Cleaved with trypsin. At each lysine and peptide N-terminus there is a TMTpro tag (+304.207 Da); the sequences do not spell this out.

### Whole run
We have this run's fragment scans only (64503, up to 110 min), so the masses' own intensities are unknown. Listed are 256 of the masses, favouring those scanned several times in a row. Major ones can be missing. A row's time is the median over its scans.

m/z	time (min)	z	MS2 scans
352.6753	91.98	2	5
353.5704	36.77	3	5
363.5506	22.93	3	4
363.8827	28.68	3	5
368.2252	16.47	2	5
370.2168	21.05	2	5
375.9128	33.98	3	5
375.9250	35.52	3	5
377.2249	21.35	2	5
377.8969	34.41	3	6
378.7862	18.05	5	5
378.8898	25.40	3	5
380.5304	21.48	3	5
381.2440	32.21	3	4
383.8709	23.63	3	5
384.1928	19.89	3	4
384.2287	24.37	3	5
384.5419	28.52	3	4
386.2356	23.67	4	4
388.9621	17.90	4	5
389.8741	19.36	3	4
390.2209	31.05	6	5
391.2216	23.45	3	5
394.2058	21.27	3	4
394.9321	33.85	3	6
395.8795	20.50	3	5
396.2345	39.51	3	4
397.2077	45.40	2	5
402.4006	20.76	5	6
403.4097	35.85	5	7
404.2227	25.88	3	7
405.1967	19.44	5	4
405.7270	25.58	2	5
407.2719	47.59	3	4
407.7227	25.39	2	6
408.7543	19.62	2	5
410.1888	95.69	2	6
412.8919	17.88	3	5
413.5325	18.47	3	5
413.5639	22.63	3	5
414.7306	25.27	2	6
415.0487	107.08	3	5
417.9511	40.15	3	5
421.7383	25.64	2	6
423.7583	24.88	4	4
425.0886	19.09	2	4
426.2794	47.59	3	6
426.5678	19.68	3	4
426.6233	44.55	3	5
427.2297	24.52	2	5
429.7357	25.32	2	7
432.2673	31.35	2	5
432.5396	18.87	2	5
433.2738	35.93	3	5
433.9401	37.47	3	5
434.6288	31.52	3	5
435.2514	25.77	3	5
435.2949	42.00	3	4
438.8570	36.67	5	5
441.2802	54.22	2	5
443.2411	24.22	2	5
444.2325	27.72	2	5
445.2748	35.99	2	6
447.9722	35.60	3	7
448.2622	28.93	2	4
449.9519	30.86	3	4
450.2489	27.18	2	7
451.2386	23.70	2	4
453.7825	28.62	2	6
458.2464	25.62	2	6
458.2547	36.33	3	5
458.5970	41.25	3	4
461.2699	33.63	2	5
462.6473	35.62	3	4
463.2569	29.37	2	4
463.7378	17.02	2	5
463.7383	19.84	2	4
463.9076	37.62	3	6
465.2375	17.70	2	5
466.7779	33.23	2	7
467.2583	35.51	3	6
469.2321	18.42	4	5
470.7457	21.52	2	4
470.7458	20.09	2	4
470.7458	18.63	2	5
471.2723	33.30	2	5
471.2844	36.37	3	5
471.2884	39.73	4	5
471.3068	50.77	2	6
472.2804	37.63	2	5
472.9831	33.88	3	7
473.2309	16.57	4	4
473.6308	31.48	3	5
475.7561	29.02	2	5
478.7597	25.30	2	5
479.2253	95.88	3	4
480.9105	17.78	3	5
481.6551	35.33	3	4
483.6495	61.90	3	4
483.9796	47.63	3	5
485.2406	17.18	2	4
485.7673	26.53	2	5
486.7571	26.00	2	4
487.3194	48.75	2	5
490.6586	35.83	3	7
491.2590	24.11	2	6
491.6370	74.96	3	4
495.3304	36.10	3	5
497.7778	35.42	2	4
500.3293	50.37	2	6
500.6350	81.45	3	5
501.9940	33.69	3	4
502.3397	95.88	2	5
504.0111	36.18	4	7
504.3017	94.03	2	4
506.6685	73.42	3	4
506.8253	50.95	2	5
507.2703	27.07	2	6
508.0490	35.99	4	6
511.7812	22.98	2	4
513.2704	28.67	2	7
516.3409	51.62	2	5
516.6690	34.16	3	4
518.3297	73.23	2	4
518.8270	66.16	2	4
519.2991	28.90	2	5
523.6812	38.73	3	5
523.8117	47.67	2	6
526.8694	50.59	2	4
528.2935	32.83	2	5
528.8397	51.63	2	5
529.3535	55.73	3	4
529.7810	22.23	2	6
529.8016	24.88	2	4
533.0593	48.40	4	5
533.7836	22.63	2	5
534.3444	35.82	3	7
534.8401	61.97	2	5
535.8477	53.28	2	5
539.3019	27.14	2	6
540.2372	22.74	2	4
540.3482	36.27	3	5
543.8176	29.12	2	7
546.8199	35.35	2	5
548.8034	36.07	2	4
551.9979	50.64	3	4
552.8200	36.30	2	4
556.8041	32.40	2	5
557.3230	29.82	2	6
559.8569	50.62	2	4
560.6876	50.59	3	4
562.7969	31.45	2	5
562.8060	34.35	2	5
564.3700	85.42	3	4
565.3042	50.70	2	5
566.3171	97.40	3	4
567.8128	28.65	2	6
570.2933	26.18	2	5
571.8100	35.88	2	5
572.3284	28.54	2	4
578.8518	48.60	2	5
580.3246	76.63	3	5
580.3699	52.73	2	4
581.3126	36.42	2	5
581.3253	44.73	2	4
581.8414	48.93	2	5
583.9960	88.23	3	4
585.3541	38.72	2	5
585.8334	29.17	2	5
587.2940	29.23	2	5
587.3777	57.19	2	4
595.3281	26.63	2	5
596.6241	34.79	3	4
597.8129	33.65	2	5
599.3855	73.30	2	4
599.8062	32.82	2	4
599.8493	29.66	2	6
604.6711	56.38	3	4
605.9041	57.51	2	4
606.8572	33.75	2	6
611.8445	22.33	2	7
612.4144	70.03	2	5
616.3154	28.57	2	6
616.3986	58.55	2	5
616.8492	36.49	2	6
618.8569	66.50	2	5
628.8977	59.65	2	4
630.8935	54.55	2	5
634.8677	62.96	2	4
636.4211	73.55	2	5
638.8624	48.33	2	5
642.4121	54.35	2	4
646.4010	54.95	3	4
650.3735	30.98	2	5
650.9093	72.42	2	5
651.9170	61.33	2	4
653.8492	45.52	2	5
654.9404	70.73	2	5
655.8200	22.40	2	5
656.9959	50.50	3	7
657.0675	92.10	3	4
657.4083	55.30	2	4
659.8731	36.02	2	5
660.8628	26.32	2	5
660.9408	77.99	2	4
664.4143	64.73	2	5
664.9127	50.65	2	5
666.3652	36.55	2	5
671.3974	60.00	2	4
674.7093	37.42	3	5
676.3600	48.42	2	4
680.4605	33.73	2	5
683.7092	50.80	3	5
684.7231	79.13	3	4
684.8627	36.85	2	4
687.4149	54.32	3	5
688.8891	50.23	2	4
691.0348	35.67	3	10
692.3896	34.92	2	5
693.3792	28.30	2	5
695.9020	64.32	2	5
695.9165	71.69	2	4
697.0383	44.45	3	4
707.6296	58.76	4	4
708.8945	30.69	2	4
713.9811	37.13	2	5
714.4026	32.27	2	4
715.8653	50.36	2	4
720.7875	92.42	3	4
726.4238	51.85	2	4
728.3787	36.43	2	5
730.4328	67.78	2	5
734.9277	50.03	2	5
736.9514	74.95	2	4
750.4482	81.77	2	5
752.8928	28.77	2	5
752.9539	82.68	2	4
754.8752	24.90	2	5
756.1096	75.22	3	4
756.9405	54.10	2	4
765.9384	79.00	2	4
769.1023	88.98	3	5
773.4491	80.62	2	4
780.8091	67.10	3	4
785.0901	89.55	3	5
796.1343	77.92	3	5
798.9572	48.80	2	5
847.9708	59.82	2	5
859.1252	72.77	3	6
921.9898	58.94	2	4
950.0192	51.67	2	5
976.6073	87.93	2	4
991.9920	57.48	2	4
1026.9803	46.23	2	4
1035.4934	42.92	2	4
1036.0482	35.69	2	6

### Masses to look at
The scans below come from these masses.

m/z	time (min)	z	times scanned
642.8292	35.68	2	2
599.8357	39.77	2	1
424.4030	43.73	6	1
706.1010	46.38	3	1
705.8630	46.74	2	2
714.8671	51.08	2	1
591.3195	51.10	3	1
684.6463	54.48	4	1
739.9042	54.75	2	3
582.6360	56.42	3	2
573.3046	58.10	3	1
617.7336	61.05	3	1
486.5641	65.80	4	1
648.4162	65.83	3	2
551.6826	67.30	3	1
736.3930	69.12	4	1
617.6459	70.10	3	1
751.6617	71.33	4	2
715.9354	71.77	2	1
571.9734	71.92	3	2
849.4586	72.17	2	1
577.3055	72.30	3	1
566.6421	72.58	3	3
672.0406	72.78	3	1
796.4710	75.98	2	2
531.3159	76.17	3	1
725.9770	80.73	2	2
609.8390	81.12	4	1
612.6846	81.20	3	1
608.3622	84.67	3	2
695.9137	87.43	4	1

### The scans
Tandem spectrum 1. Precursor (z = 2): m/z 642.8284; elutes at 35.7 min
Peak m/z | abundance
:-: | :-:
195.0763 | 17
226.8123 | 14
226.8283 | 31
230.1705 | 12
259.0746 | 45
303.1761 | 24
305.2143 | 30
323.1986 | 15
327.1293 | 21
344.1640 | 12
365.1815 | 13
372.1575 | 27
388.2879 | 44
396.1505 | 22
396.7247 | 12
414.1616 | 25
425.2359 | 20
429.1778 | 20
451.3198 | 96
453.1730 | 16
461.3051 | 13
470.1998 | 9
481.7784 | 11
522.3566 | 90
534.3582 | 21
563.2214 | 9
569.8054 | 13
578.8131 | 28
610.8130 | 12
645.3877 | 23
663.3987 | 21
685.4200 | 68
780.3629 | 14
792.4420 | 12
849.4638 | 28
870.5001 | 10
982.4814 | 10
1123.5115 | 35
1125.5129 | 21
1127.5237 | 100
Assignment: AEFSGGEQR, highly likely, 90%
Annotated peaks: 303.1761 y2, 305.2143 whole tag, 780.3629 y7, 982.4814 b7

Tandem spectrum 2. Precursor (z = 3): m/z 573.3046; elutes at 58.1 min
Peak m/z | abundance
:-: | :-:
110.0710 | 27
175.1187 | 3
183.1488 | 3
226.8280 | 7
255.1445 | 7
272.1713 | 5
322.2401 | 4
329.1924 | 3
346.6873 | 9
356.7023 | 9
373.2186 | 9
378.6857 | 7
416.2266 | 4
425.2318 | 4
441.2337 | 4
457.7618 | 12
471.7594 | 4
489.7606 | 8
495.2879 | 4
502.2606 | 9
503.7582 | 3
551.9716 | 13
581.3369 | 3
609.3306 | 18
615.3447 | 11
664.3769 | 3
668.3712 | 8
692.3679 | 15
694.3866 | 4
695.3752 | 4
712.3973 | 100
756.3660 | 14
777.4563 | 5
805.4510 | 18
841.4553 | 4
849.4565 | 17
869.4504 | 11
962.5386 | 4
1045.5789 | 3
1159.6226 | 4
Assignment: W(kyn)NM(ox)LHPLETPR, highly likely, 90%
Annotated peaks: 110.0710 imm(H), 175.1187 y1, 255.1445 y2-NH3, 272.1713 y2, 356.7023 y6^2, 373.2186 y3, 416.2266 y7-H2O^2, 425.2318 y7^2, 441.2337 int PLET, 495.2879 b1, 502.2606 y4, 503.7582 b5^2, 551.9716 prec-CH4SO^3, 581.3369 a2, 609.3306 b2, 615.3447 y5, 692.3679 b3-CH4SO, 694.3866 y6-H2O, 695.3752 y6-NH3, 712.3973 y6, 756.3660 b3, 805.4510 b4-CH4SO, 841.4553 a4, 849.4565 y7, 869.4504 b4, 962.5386 y8, 1045.5789 y9-CH4SO, 1159.6226 y10-CH4SO

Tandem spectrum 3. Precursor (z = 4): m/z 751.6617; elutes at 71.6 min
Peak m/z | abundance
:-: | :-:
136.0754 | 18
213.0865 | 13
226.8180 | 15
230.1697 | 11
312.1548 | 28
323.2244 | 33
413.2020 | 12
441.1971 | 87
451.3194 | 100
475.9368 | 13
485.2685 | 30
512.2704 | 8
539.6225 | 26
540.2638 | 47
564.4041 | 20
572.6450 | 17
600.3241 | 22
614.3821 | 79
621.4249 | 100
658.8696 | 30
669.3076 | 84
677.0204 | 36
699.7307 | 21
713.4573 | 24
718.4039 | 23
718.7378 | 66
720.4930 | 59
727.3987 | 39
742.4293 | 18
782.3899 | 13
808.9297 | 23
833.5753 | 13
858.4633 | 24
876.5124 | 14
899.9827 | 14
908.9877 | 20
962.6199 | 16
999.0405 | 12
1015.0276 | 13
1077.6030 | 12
Assignment: no confident match

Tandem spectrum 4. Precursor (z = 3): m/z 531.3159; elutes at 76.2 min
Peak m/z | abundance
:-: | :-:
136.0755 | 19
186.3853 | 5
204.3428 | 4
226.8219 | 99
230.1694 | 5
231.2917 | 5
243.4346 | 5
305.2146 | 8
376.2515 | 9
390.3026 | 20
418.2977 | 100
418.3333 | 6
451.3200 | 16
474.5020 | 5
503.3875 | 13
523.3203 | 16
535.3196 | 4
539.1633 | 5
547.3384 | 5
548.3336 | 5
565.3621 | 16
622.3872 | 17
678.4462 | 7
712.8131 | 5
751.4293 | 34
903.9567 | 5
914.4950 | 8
Assignment: AFVEYLNK, almost certain, 99%
Annotated peaks: 136.0755 imm(Y), 305.2146 whole tag, 376.2515 b1, 451.3200 y1, 523.3203 b2, 535.3196 y6^2, 548.3336 y2-NH3, 565.3621 y2, 622.3872 b3, 678.4462 y3, 751.4293 b4, 914.4950 b5

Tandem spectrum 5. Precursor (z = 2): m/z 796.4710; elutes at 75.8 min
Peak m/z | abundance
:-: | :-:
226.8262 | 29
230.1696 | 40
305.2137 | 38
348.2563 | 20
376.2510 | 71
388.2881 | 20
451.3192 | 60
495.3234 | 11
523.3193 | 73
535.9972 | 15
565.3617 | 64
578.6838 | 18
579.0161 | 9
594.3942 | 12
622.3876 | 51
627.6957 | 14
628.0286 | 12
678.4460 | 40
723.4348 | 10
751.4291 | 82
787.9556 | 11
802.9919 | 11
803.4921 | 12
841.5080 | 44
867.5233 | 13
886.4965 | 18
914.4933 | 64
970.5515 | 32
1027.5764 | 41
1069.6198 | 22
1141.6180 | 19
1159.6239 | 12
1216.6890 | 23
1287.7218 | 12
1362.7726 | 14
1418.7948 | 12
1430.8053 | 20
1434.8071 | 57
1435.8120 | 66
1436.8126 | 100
Same neutral mass as scan 4, in a different charge state and at about the same time. The peaks in common include that scan's b1, b2, b3, b4, b5, y1, y2 and y3.
Assignment: AFVEYLNK, almost certain, 99%
Annotated peaks: 305.2137 whole tag, 348.2563 a1, 376.2510 b1, 451.3192 y1, 495.3234 a2, 523.3193 b2, 565.3617 y2, 594.3942 a3, 622.3876 b3, 678.4460 y3, 723.4348 a4, 751.4291 b4, 787.9556 prec-NH3^2, 841.5080 y4, 886.4965 a5, 914.4933 b5, 970.5515 y5, 1027.5764 b6, 1069.6198 y6, 1141.6180 b7, 1216.6890 y7

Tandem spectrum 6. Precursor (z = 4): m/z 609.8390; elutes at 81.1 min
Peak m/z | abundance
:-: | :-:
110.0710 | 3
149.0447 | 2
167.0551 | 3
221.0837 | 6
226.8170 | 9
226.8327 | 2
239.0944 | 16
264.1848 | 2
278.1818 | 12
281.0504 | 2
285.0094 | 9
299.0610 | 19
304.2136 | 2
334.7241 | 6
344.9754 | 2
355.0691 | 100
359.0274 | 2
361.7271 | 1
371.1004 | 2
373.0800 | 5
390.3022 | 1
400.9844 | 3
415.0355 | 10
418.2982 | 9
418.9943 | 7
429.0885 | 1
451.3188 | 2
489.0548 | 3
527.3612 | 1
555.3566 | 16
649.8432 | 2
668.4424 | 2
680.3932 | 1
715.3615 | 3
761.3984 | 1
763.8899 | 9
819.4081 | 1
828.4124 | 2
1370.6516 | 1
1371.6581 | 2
Assignment: LHIIEPMGFAWDDKR, almost certain, 99%
Annotated peaks: 110.0710 imm(H), 278.1818 b2^2, 304.2136 y2^2, 334.7241 b3^2, 361.7271 y3^2, 390.3022 a1, 418.2982 b1, 527.3612 a2, 555.3566 b2, 649.8432 y8^2, 668.4424 b3, 715.3615 y9^2, 763.8899 y10^2, 819.4081 y11-H2O^2, 828.4124 y11^2

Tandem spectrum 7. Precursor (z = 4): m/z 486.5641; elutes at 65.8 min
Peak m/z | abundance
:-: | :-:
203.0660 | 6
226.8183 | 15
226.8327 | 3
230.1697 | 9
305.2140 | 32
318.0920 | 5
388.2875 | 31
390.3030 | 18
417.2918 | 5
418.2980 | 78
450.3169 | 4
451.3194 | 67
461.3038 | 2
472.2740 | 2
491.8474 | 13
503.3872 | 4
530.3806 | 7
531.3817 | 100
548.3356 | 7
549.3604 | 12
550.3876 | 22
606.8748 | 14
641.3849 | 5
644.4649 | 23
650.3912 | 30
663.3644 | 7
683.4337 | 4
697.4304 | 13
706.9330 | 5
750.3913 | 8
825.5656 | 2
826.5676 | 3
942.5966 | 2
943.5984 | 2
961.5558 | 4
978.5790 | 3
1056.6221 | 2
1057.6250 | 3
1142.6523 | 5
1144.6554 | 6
Assignment: IILSDDKVK, almost certain, 99%
Annotated peaks: 203.0660 int SD, 305.2140 whole tag, 318.0920 int SDD, 390.3030 a1, 418.2980 b1, 451.3194 y1, 491.8474 y3^2, 503.3872 a2, 531.3817 b2, 548.3356 int DK, 549.3604 y4^2, 550.3876 y2, 606.8748 y5^2, 641.3849 y6-H2O^2, 644.4649 b3, 650.3912 y6^2, 663.3644 int DDK, 697.4304 b7^2, 706.9330 y7^2, 750.3913 int SDDK, 961.5558 b6

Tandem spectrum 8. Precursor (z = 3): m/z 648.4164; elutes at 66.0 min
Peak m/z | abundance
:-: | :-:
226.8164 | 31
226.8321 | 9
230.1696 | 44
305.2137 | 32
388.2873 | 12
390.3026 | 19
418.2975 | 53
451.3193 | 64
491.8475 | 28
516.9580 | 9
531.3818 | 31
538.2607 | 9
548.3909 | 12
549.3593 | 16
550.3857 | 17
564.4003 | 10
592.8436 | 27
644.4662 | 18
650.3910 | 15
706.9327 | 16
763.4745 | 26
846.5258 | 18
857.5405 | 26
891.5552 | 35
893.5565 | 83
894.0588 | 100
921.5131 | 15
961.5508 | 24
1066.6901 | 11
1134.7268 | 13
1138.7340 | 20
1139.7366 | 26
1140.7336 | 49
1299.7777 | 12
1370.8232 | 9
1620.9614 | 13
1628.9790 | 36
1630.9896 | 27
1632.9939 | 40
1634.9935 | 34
The same neutral mass as scan 7, in a different charge state and at about the same time. Recurring here: that scan's b3, b6, y1, y2, y3^2, y4^2, y6^2 and y7^2.
Assignment: IILSDDKVK, almost certain, 99%
Annotated peaks: 305.2137 whole tag, 390.3026 a1, 418.2975 b1, 451.3193 y1, 491.8475 y3^2, 531.3818 b2, 549.3593 y4^2, 550.3857 y2, 644.4662 b3, 650.3910 y6^2, 706.9327 y7^2, 763.4745 y8^2, 846.5258 b5, 961.5508 b6, 1299.7777 y6

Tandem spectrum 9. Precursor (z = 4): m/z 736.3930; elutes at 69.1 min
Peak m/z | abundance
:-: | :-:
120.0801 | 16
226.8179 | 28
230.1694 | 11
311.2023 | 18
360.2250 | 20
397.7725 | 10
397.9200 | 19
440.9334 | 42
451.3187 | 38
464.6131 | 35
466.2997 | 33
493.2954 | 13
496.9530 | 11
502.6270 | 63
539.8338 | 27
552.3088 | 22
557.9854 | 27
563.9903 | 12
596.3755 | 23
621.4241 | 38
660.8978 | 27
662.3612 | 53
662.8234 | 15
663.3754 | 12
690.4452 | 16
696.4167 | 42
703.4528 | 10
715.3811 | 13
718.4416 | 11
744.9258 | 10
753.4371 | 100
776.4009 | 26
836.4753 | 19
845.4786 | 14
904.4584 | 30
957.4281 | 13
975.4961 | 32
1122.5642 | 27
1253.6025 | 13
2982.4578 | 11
Assignment: GKHFLEANPSMFAQNPNYLR, almost certain, 99%
Annotated peaks: 120.0801 imm(F), 311.2023 b3^3, 360.2250 b4^3, 397.7725 b2^2, 397.9200 b5^3, 440.9334 b6^3, 464.6131 b7^3, 466.2997 b3^2, 502.6270 b8^3, 539.8338 b4^2, 563.9903 b10^3, 596.3755 b5^2, 660.8978 b6^2, 662.3612 y5, 696.4167 b7^2, 744.9258 b8-NH3^2, 753.4371 b8^2, 776.4009 y6, 836.4753 b10-H2O^2, 845.4786 b10^2, 904.4584 y7, 975.4961 y8, 1122.5642 y9, 1253.6025 y10

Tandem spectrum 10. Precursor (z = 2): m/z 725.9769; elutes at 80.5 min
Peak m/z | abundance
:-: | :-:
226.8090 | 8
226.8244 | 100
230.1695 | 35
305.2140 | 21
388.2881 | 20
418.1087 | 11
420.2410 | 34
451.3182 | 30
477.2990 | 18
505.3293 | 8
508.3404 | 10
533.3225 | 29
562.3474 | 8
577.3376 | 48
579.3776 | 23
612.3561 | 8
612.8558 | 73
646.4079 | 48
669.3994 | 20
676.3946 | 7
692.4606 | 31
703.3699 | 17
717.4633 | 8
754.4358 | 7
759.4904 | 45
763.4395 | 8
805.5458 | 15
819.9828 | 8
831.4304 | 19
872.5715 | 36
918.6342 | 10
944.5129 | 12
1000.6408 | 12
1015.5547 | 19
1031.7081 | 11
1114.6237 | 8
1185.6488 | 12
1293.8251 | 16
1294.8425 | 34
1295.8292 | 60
Assignment: DIILIQK, more likely than not, 65%; or DLLLLQK, less likely, 35%
Annotated peaks, taking the likeliest candidate: 305.2140 whole tag, 420.2410 b1, 451.3182 y1, 505.3293 a2, 533.3225 b2, 562.3474 y2-NH3, 579.3776 y2, 646.4079 b3, 692.4606 y3, 717.4633 prec-NH3^2, 759.4904 b4, 805.5458 y4, 872.5715 b5, 918.6342 y5, 1000.6408 b6, 1031.7081 y6

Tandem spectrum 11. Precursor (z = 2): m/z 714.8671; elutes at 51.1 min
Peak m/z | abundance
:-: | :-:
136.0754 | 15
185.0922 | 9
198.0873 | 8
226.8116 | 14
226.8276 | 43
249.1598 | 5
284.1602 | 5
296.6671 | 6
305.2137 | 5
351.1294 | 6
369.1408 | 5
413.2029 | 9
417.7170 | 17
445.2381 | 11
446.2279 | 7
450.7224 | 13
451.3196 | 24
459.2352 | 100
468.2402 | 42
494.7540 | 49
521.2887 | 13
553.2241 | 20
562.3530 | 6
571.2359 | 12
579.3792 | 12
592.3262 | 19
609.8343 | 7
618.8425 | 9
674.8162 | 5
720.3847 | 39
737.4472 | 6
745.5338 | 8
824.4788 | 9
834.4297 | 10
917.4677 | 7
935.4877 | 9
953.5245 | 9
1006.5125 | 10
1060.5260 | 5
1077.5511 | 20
Assignment: TDAQNTAAYIG, almost certain, 99%
Annotated peaks: 136.0754 imm(Y), 305.2137 whole tag, 521.2887 b2, 592.3262 b3, 720.3847 b4, 834.4297 b5, 917.4677 b6-H2O, 1006.5125 b7, 1060.5260 b8-NH3, 1077.5511 b8

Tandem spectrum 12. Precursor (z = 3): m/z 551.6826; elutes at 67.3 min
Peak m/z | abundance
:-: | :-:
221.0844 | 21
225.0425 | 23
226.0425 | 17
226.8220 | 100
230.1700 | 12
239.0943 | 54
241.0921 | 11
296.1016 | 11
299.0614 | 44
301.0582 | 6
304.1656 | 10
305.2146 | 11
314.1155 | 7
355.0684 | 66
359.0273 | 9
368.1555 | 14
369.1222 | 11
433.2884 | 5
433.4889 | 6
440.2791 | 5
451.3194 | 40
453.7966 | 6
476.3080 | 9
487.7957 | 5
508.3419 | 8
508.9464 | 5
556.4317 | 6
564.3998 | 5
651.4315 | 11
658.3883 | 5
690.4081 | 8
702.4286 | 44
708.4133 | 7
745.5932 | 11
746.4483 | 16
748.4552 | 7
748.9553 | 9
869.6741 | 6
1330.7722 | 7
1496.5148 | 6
Assignment: not identified

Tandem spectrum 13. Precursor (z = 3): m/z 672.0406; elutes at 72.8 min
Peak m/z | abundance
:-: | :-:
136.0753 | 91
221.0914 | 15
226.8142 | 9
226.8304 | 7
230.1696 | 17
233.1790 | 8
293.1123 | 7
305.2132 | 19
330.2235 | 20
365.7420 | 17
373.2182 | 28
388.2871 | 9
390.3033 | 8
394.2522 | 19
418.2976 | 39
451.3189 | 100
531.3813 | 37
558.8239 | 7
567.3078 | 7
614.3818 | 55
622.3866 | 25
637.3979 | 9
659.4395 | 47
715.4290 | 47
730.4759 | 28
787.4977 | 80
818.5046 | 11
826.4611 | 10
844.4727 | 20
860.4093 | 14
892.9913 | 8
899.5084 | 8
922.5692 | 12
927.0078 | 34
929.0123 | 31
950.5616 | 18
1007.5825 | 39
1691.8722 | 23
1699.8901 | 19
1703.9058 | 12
Assignment: LLQAGYGYETYK, almost certain, 99%
Annotated peaks: 136.0753 imm(Y), 221.0914 int GY, 293.1123 int YE, 305.2132 whole tag, 390.3033 a1, 418.2976 b1, 451.3189 y1, 531.3813 b2, 614.3818 y2, 659.4395 b3, 715.4290 y3, 730.4759 b4, 787.4977 b5, 826.4611 y4-H2O, 844.4727 y4, 922.5692 a6, 950.5616 b6, 1007.5825 b7

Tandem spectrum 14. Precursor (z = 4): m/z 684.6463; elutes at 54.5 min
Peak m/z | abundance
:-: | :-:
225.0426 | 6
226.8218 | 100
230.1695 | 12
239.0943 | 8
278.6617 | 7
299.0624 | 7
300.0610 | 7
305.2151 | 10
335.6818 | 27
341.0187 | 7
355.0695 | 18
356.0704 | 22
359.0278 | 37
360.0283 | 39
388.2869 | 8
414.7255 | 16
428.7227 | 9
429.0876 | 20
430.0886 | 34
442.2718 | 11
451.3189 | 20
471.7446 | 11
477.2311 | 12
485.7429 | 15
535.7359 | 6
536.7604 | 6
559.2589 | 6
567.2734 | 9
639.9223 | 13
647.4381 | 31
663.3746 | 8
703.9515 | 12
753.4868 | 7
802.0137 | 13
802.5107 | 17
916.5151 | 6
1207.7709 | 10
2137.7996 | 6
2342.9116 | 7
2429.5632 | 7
Assignment: HNNWNYPVQAQKPVK, almost certain, 99%
Annotated peaks: 278.6617 b2^2, 305.2151 whole tag, 335.6818 b3^2, 428.7227 b4^2, 442.2718 b1, 451.3189 y1, 477.2311 b5-NH3^2, 485.7429 b5^2, 567.2734 b6^2, 639.9223 y6^2, 647.4381 y3, 703.9515 y7^2, 753.4868 y8^2, 802.0137 y9^2, 802.5107 y9^2 isotope

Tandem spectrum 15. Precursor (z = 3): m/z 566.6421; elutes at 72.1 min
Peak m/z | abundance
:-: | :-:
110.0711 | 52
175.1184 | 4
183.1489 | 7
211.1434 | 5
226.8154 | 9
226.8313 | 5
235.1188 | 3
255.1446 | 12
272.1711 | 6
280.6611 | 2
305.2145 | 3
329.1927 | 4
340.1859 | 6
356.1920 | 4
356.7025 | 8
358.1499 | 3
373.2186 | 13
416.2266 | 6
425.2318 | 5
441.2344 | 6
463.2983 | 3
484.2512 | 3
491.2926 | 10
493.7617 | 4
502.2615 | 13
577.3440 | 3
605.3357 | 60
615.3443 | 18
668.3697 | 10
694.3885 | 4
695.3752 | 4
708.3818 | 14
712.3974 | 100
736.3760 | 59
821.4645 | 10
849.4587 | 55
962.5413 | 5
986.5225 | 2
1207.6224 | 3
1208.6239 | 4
Relative to scan 2, the neutral mass is about 19.99 Da lighter. Shared peaks include scan 2's y2, y3, y4, y5, y6, y6^2, y7^2 and y8. Moved by the same mass, divided by the ion's charge: that scan's b3 to 736.3760, b4 to 849.4587, b5^2 to 493.7617.
Assignment: WNMLHPLETPR, almost certain, 99%
Annotated peaks: 110.0711 imm(H), 175.1184 y1, 183.1489 int PL-CO, 211.1434 int PL, 235.1188 int HP, 255.1446 y2-NH3, 272.1711 y2, 305.2145 whole tag, 340.1859 int PLE, 356.1920 y3-NH3, 356.7025 y6^2, 373.2186 y3, 416.2266 y7-H2O^2, 425.2318 y7^2, 441.2344 int PLET, 463.2983 a1, 484.2512 y4-H2O, 491.2926 b1, 493.7617 b5^2, 502.2615 y4, 577.3440 a2, 605.3357 b2, 615.3443 y5, 694.3885 y6-H2O, 695.3752 y6-NH3, 708.3818 a3, 712.3974 y6, 736.3760 b3, 821.4645 a4, 849.4587 b4, 962.5413 y8, 986.5225 b5, 1207.6224 y10, 1208.6239 y10 isotope

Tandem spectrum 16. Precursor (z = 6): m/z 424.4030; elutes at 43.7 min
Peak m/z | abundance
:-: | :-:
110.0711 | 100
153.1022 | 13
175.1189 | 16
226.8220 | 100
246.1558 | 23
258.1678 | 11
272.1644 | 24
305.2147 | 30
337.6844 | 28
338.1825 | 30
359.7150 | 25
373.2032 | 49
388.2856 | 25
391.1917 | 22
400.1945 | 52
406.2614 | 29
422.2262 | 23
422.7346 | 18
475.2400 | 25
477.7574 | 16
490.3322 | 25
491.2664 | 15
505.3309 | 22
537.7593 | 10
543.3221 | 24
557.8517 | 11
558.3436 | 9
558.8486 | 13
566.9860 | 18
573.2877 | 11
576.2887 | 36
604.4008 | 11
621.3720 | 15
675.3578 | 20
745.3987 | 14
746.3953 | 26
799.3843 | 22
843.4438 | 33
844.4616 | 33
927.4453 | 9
Assignment: THMAVHPMGKPAVTHYR, almost certain, 99%
Annotated peaks: 110.0711 imm(H), 175.1189 y1, 272.1644 b2^2, 305.2147 whole tag, 337.6844 b3^2, 338.1825 y2, 373.2032 b4^2, 406.2614 b1, 422.2262 y7^2, 422.7346 b5^2, 475.2400 y3, 490.3322 int GK, 491.2664 b6^2, 543.3221 b2, 566.9860 b10^3, 576.2887 y4, 621.3720 int MGK, 675.3578 y5, 745.3987 b4, 746.3953 y6, 843.4438 y7, 844.4616 b5

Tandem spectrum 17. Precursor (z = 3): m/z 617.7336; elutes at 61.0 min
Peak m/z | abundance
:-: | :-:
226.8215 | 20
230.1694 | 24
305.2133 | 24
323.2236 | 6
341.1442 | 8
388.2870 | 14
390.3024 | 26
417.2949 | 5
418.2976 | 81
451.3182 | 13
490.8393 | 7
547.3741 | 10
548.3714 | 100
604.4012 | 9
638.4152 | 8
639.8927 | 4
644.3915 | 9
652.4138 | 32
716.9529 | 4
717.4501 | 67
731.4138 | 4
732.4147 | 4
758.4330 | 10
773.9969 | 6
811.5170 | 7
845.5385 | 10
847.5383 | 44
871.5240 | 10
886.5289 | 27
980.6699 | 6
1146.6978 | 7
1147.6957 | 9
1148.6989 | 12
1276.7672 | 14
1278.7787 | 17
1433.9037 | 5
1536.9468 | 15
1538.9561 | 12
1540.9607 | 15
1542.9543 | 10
Assignment: LPENLKPK, almost certain, 99%
Annotated peaks: 305.2133 whole tag, 341.1442 int PEN, 390.3024 a1, 418.2976 b1, 451.3182 y1, 490.8393 y3^2, 548.3714 y2, 604.4012 y5^2, 644.3915 b3, 652.4138 b6^2, 717.4501 y7^2, 758.4330 b4, 871.5240 b5, 886.5289 int PENLK, 980.6699 y3, 1433.9037 y7

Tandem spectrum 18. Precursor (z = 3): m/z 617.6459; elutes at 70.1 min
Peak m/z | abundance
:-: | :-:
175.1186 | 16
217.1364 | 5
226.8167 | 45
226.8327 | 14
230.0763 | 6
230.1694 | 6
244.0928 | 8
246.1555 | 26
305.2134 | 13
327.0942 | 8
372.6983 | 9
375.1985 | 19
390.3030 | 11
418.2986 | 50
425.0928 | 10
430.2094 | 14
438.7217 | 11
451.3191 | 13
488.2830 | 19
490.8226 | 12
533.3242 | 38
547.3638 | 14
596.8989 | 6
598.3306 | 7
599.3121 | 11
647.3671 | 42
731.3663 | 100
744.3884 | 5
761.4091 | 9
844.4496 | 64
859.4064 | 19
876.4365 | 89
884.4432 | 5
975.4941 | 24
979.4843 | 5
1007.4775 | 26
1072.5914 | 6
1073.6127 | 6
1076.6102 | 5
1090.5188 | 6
Assignment: LDNNDMIDQLEAR, almost certain, 99%
Annotated peaks: 175.1186 y1, 230.0763 int DN, 244.0928 int DQ, 246.1555 y2, 305.2134 whole tag, 375.1985 y3, 390.3030 a1, 418.2986 b1, 488.2830 y4, 533.3242 b2, 598.3306 y5-H2O, 599.3121 y5-NH3, 647.3671 b3, 731.3663 y6, 744.3884 b4-NH3, 761.4091 b4, 844.4496 y7, 859.4064 b5-NH3, 876.4365 b5, 975.4941 y8, 979.4843 a6, 1007.4775 b6, 1090.5188 y9

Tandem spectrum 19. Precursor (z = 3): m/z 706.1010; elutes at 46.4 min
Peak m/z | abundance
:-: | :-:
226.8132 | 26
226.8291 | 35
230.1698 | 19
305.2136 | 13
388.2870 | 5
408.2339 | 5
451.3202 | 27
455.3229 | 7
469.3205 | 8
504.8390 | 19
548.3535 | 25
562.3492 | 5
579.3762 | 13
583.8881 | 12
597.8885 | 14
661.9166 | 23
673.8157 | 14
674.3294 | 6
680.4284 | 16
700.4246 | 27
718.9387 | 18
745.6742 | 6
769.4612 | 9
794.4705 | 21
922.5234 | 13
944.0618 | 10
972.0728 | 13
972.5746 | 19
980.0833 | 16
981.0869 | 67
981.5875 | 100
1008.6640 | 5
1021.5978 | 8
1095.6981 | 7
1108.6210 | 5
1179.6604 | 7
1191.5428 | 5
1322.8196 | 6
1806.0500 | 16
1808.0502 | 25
Assignment: SKIASVQNTQK, almost certain, 99%
Annotated peaks: 305.2136 whole tag, 451.3202 y1, 469.3205 b3^2, 504.8390 b4^2, 548.3535 b5^2, 562.3492 y2-NH3, 579.3762 y2, 597.8885 b6^2, 661.9166 b7^2, 680.4284 y3, 700.4246 prec-NH3^3, 718.9387 b8^2, 769.4612 b9^2, 794.4705 y4, 922.5234 y5, 1008.6640 b4, 1021.5978 y6, 1095.6981 b5, 1108.6210 y7, 1179.6604 y8, 1322.8196 b7

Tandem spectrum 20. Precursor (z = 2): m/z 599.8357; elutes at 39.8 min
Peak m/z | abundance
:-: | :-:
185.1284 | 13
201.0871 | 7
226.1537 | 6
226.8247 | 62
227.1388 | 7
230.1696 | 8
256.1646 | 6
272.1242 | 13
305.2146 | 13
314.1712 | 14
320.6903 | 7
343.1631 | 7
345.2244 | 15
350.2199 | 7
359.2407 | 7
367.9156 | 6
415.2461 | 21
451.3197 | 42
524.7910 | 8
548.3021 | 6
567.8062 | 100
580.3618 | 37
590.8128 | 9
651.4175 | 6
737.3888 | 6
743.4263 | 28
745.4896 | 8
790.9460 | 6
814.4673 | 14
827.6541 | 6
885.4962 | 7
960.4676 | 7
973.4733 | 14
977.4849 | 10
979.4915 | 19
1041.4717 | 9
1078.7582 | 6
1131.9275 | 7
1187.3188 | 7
Assignment: no peptide assigned

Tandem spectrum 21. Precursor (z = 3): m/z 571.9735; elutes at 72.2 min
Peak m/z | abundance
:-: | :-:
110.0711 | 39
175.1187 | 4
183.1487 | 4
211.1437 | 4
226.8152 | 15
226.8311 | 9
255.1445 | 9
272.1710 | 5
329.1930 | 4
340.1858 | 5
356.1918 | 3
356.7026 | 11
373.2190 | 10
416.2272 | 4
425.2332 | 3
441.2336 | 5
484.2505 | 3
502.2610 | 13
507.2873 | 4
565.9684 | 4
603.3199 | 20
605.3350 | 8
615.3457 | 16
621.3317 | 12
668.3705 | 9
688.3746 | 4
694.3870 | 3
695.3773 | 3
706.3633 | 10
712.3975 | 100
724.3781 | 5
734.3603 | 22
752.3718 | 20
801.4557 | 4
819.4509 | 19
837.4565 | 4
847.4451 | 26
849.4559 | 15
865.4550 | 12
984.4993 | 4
Against scan 2, this peptide measures about 3.99 Da lighter. The peaks in common include that scan's y2, y3, y4, y5, y6, y6^2, y7 and y7^2. Moved by the same mass: scan 2's b2 to 605.3350, b3 to 752.3718, b4 to 865.4550.
Assignment: WNM(ox)LHPLETPR, highly likely, 90%; or W(ox)NMLHPLETPR, less likely, 10%
Annotated peaks, taking the likeliest candidate: 110.0711 imm(H), 175.1187 y1, 183.1487 int PL-CO, 211.1437 int PL, 255.1445 y2-NH3, 272.1710 y2, 340.1858 int PLE, 356.1918 y3-NH3, 356.7026 y6^2, 373.2190 y3, 416.2272 y7-H2O^2, 425.2332 y7^2, 441.2336 int PLET, 484.2505 y4-H2O, 502.2610 y4, 565.9684 prec-H2O^3, 605.3350 b2, 615.3457 y5, 688.3746 b3-CH4SO, 694.3870 y6-H2O, 695.3773 y6-NH3, 712.3975 y6, 724.3781 a3, 734.3603 b3-H2O, 752.3718 b3, 801.4557 b4-CH4SO, 837.4565 a4, 847.4451 b4-H2O, 849.4559 y7, 865.4550 b4, 984.4993 b5-H2O

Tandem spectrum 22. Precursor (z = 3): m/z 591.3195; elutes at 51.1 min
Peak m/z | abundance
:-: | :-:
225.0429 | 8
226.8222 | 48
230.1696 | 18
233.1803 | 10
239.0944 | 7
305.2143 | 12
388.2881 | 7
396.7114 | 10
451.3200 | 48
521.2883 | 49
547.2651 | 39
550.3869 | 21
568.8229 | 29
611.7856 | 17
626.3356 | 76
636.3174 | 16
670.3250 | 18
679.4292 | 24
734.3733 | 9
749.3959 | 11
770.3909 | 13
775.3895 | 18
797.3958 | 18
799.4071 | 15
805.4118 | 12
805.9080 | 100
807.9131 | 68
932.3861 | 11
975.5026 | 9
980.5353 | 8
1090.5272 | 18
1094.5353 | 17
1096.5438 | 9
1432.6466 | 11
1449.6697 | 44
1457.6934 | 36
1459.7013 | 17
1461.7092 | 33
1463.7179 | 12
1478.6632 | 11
Assignment: TDDRWDEVK, almost certain, 99%
Annotated peaks: 305.2143 whole tag, 396.7114 b4^2, 451.3200 y1, 521.2883 b2, 547.2651 b6^2, 550.3869 y2, 568.8229 y6^2, 611.7856 b7^2, 626.3356 y7^2, 636.3174 b3, 679.4292 y3, 775.3895 b4-NH3, 980.5353 y5

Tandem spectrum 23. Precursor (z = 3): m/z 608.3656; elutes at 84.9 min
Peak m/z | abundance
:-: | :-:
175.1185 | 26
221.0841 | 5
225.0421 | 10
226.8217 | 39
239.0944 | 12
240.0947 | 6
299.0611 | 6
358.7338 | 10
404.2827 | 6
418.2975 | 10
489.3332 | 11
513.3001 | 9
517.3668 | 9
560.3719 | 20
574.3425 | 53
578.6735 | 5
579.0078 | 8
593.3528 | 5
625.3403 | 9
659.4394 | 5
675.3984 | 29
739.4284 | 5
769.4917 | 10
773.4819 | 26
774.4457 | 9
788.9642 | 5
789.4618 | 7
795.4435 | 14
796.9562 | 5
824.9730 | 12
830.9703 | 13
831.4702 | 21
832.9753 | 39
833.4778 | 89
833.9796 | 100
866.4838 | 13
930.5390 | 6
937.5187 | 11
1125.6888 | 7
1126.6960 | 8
Assignment: LAAVGGLAAGIAHEIR, almost certain, 99%
Annotated peaks: 175.1185 y1, 418.2975 b1, 489.3332 b2, 560.3719 b3, 625.3403 y5, 659.4394 b4, 773.4819 b6, 795.4435 y7, 866.4838 y8, 937.5187 y9

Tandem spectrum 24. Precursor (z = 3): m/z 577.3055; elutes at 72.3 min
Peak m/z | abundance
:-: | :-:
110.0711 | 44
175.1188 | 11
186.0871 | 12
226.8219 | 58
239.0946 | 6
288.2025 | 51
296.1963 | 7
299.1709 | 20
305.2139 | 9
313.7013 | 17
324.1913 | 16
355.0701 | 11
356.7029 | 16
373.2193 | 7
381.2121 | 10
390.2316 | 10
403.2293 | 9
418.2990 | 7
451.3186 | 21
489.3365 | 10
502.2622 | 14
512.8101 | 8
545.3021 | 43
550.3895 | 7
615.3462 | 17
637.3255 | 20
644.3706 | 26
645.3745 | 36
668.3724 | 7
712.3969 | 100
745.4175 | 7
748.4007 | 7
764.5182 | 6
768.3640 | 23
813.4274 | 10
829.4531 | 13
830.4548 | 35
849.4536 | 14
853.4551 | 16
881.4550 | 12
Compared with scan 15, the neutral mass is about 31.99 Da heavier. Recurring here: scan 15's y1, y3, y4, y5, y6 and y6^2. Shifted by that mass: that scan's b2 to 637.3255, b3 to 768.3640, b4 to 881.4550.
Assignment: W(diox)NMLHPLETPR, highly likely, 90%
Annotated peaks: 110.0711 imm(H), 175.1188 y1, 299.1709 y5-H2O^2, 305.2139 whole tag, 356.7029 y6^2, 373.2193 y3, 502.2622 y4, 615.3462 y5, 637.3255 b2, 712.3969 y6, 768.3640 b3, 849.4536 y7, 853.4551 a4, 881.4550 b4

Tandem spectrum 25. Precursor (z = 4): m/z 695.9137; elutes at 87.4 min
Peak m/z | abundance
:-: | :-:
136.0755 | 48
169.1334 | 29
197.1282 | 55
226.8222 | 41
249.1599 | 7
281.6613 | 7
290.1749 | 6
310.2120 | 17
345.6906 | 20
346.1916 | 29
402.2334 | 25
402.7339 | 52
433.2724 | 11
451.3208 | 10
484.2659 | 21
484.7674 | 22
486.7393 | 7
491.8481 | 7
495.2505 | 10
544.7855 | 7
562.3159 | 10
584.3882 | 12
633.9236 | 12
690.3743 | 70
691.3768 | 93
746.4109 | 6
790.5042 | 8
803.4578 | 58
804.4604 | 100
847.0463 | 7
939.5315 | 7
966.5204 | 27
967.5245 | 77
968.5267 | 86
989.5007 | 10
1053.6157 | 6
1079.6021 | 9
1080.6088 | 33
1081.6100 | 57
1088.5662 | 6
Assignment: QANQGGEVLAEIVNAVKK, highly likely, 90%
Annotated peaks: 433.2724 b1, 451.3208 y1, 491.8481 y3^2, 584.3882 y5^2, 633.9236 y6^2, 746.4109 b4, 790.5042 y9^2, 847.0463 y10^2, 989.5007 b7, 1088.5662 b8

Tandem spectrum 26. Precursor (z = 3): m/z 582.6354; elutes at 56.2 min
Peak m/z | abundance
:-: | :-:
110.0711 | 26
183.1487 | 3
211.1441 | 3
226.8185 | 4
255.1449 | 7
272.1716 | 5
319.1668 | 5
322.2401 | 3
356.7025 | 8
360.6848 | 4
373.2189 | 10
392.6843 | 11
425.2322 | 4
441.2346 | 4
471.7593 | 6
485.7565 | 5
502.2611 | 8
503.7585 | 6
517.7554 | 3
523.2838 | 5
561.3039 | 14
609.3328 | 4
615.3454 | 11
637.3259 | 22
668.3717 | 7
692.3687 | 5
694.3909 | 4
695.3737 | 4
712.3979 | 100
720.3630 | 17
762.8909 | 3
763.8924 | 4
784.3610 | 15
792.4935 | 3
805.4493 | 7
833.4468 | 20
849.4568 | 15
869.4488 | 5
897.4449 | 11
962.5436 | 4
Relative to scan 24, the neutral mass is about 15.99 Da heavier. The peaks in common include that scan's b2, y3, y4, y5, y6, y6^2 and y7. Moved by the same mass: that scan's b3 to 784.3610, b4 to 897.4449.
Assignment: W(diox)NM(ox)LHPLETPR, highly likely, 90%
Annotated peaks: 110.0711 imm(H), 183.1487 int PL-CO, 211.1441 int PL, 255.1449 y2-NH3, 272.1716 y2, 356.7025 y6^2, 373.2189 y3, 425.2322 y7^2, 441.2346 int PLET, 502.2611 y4, 517.7554 b5^2, 523.2838 b1, 561.3039 prec-CH4SO^3, 609.3328 a2, 615.3454 y5, 637.3259 b2, 694.3909 y6-H2O, 695.3737 y6-NH3, 712.3979 y6, 720.3630 b3-CH4SO, 784.3610 b3, 833.4468 b4-CH4SO, 849.4568 y7, 869.4488 a4, 897.4449 b4, 962.5436 y8

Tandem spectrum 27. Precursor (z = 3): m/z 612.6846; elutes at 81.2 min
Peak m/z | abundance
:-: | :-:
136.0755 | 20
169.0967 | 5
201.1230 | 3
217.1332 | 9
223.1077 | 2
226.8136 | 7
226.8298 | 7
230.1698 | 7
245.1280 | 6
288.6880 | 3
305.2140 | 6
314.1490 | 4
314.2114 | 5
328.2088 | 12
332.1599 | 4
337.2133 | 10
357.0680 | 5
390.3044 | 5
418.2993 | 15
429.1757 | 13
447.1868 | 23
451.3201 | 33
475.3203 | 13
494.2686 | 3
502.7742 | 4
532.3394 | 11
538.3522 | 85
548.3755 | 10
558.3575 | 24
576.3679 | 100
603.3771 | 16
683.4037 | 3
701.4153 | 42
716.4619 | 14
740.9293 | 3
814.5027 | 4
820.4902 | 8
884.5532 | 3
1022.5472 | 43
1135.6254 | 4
Assignment: IGTPFSDLYSK, almost certain, 99%
Annotated peaks: 136.0755 imm(Y), 217.1332 int PF-CO, 245.1280 int PF, 305.2140 whole tag, 314.1490 int PFS-H2O, 332.1599 int PFS, 390.3044 a1, 418.2993 b1, 447.1868 int PFSD, 451.3201 y1, 475.3203 b2, 538.3522 y2, 548.3755 a3, 558.3575 b3-H2O, 576.3679 b3, 683.4037 y3-H2O, 701.4153 y3, 814.5027 y4, 820.4902 b5, 1022.5472 b7, 1135.6254 b8

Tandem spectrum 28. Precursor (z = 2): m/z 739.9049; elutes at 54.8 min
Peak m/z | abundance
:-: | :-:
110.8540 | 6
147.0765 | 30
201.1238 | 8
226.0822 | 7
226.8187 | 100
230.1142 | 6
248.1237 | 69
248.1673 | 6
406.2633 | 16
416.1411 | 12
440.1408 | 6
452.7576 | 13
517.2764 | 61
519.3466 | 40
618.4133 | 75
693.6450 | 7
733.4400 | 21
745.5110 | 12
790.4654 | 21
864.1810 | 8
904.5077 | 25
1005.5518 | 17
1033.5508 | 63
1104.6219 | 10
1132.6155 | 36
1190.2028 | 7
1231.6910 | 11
Assignment: TIVN(deam)GNEVVTQ, almost certain, 99%
Annotated peaks: 147.0765 y1, 201.1238 int VT, 230.1142 y2-H2O, 248.1237 y2, 406.2633 b1, 416.1411 int N(deam)GNE, 519.3466 b2, 618.4133 b3, 733.4400 b4, 790.4654 b5, 904.5077 b6, 1005.5518 a7, 1033.5508 b7, 1104.6219 a8, 1132.6155 b8, 1231.6910 b9

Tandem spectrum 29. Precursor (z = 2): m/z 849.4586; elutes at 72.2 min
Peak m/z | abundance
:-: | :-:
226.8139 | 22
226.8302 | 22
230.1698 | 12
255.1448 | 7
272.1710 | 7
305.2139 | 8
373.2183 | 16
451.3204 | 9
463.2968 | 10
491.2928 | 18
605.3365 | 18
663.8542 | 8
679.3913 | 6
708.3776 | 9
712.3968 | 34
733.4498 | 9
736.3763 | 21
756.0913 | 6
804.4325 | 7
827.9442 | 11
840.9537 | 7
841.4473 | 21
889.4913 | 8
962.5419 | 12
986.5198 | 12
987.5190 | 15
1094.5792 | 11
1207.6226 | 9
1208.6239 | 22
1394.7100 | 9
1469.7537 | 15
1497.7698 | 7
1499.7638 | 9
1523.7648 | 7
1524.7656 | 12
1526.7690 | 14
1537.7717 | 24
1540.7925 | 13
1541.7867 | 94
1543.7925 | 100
The same neutral mass as scan 15, at another charge and at about the same time. Recurring here: scan 15's b2, b3, b5, y2, y3, y6, y8 and y10.
Assignment: WNMLHPLETPR, almost certain, 99%
Annotated peaks: 255.1448 y2-NH3, 272.1710 y2, 305.2139 whole tag, 373.2183 y3, 463.2968 a1, 491.2928 b1, 605.3365 b2, 708.3776 a3, 712.3968 y6, 736.3763 b3, 962.5419 y8, 986.5198 b5, 1207.6226 y10

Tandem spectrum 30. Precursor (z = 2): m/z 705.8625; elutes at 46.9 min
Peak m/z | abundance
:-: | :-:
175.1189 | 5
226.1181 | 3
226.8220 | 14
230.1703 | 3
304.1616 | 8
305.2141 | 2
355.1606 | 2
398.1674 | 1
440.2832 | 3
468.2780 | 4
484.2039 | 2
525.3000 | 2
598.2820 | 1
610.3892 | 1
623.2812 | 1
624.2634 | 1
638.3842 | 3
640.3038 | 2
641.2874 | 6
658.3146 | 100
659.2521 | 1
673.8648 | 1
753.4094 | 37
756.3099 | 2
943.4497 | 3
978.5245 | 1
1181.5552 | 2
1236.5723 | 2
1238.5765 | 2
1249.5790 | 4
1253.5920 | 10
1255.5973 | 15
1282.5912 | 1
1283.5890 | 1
Assignment: YGLDPQEER, almost certain, 99%
Annotated peaks: 175.1189 y1, 226.1181 int PQ, 304.1616 y2, 305.2141 whole tag, 355.1606 int PQE, 440.2832 a1, 468.2780 b1, 484.2039 int PQEE, 525.3000 b2, 610.3892 a3, 638.3842 b3, 640.3038 y5-H2O, 641.2874 y5-NH3, 658.3146 y5, 753.4094 b4, 756.3099 y6-NH3, 943.4497 y8, 978.5245 b6

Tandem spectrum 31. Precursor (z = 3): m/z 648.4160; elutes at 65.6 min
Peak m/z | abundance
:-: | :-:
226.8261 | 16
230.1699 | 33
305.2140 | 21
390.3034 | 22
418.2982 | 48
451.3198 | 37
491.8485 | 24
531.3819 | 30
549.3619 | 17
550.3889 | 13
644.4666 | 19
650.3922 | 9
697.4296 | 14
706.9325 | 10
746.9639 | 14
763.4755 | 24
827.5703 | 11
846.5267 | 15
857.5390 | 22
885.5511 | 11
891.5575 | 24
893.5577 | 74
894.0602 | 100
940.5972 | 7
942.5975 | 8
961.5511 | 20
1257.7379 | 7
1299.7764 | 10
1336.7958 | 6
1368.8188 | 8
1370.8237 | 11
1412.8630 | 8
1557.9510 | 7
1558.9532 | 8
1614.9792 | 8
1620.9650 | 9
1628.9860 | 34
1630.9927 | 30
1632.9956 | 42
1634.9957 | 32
The same neutral mass as scan 7, at another charge and at about the same time. The peaks in common include that scan's b6, b7^2, y1, y2, y3^2, y4^2, y6^2 and y7^2.
Assignment: IILSDDKVK, almost certain, 99%
Annotated peaks: 305.2140 whole tag, 390.3034 a1, 418.2982 b1, 451.3198 y1, 491.8485 y3^2, 531.3819 b2, 549.3619 y4^2, 550.3889 y2, 644.4666 b3, 650.3922 y6^2, 697.4296 b7^2, 706.9325 y7^2, 746.9639 b8^2, 763.4755 y8^2, 846.5267 b5, 961.5511 b6, 1299.7764 y6, 1412.8630 y7

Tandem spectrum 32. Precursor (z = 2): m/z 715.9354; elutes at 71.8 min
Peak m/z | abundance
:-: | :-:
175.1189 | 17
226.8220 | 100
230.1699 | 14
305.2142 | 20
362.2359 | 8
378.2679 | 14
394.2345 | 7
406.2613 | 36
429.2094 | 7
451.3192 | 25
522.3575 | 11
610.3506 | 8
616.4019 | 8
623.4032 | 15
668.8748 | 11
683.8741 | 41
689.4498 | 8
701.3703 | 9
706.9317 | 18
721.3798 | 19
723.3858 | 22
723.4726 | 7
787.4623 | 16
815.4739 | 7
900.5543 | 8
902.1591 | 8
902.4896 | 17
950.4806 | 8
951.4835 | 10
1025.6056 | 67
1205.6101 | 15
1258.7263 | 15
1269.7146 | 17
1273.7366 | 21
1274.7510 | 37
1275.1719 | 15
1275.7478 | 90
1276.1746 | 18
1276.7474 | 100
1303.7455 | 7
Assignment: TPLNGIVGLSR, almost certain, 99%
Annotated peaks: 175.1189 y1, 305.2142 whole tag, 378.2679 a1, 406.2613 b1, 616.4019 b3, 706.9317 prec-H2O^2, 787.4623 b5, 815.4739 y8, 900.5543 b6, 1025.6056 y10

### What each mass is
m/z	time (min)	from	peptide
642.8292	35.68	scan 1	AEFSGGEQR
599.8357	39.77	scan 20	unknown
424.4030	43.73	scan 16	THMAVHPMGKPAVTHYR
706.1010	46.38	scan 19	SKIASVQNTQK
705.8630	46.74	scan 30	YGLDPQEER
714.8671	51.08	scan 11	TDAQNTAAYIG
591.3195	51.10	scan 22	TDDRWDEVK
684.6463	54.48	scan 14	HNNWNYPVQAQKPVK
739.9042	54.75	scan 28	TIVN(deam)GNEVVTQ
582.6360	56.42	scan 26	W(diox)NM(ox)LHPLETPR
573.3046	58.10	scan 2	W(kyn)NM(ox)LHPLETPR
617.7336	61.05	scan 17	LPENLKPK
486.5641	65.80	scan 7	IILSDDKVK
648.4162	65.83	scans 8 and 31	IILSDDKVK
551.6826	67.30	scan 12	unknown
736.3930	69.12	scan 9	GKHFLEANPSMFAQNPNYLR
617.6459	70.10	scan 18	LDNNDMIDQLEAR
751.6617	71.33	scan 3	unknown
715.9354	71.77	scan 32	TPLNGIVGLSR
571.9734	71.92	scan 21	WNM(ox)LHPLETPR (site uncertain)
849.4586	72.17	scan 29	WNMLHPLETPR
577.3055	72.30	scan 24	W(diox)NMLHPLETPR
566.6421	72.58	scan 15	WNMLHPLETPR
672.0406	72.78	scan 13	LLQAGYGYETYK
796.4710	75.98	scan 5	AFVEYLNK
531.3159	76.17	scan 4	AFVEYLNK
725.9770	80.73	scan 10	DIILIQK (I or L uncertain)
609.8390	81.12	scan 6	LHIIEPMGFAWDDKR
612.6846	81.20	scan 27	IGTPFSDLYSK
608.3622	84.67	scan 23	LAAVGGLAAGIAHEIR
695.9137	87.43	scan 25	QANQGGEVLAEIVNAVKK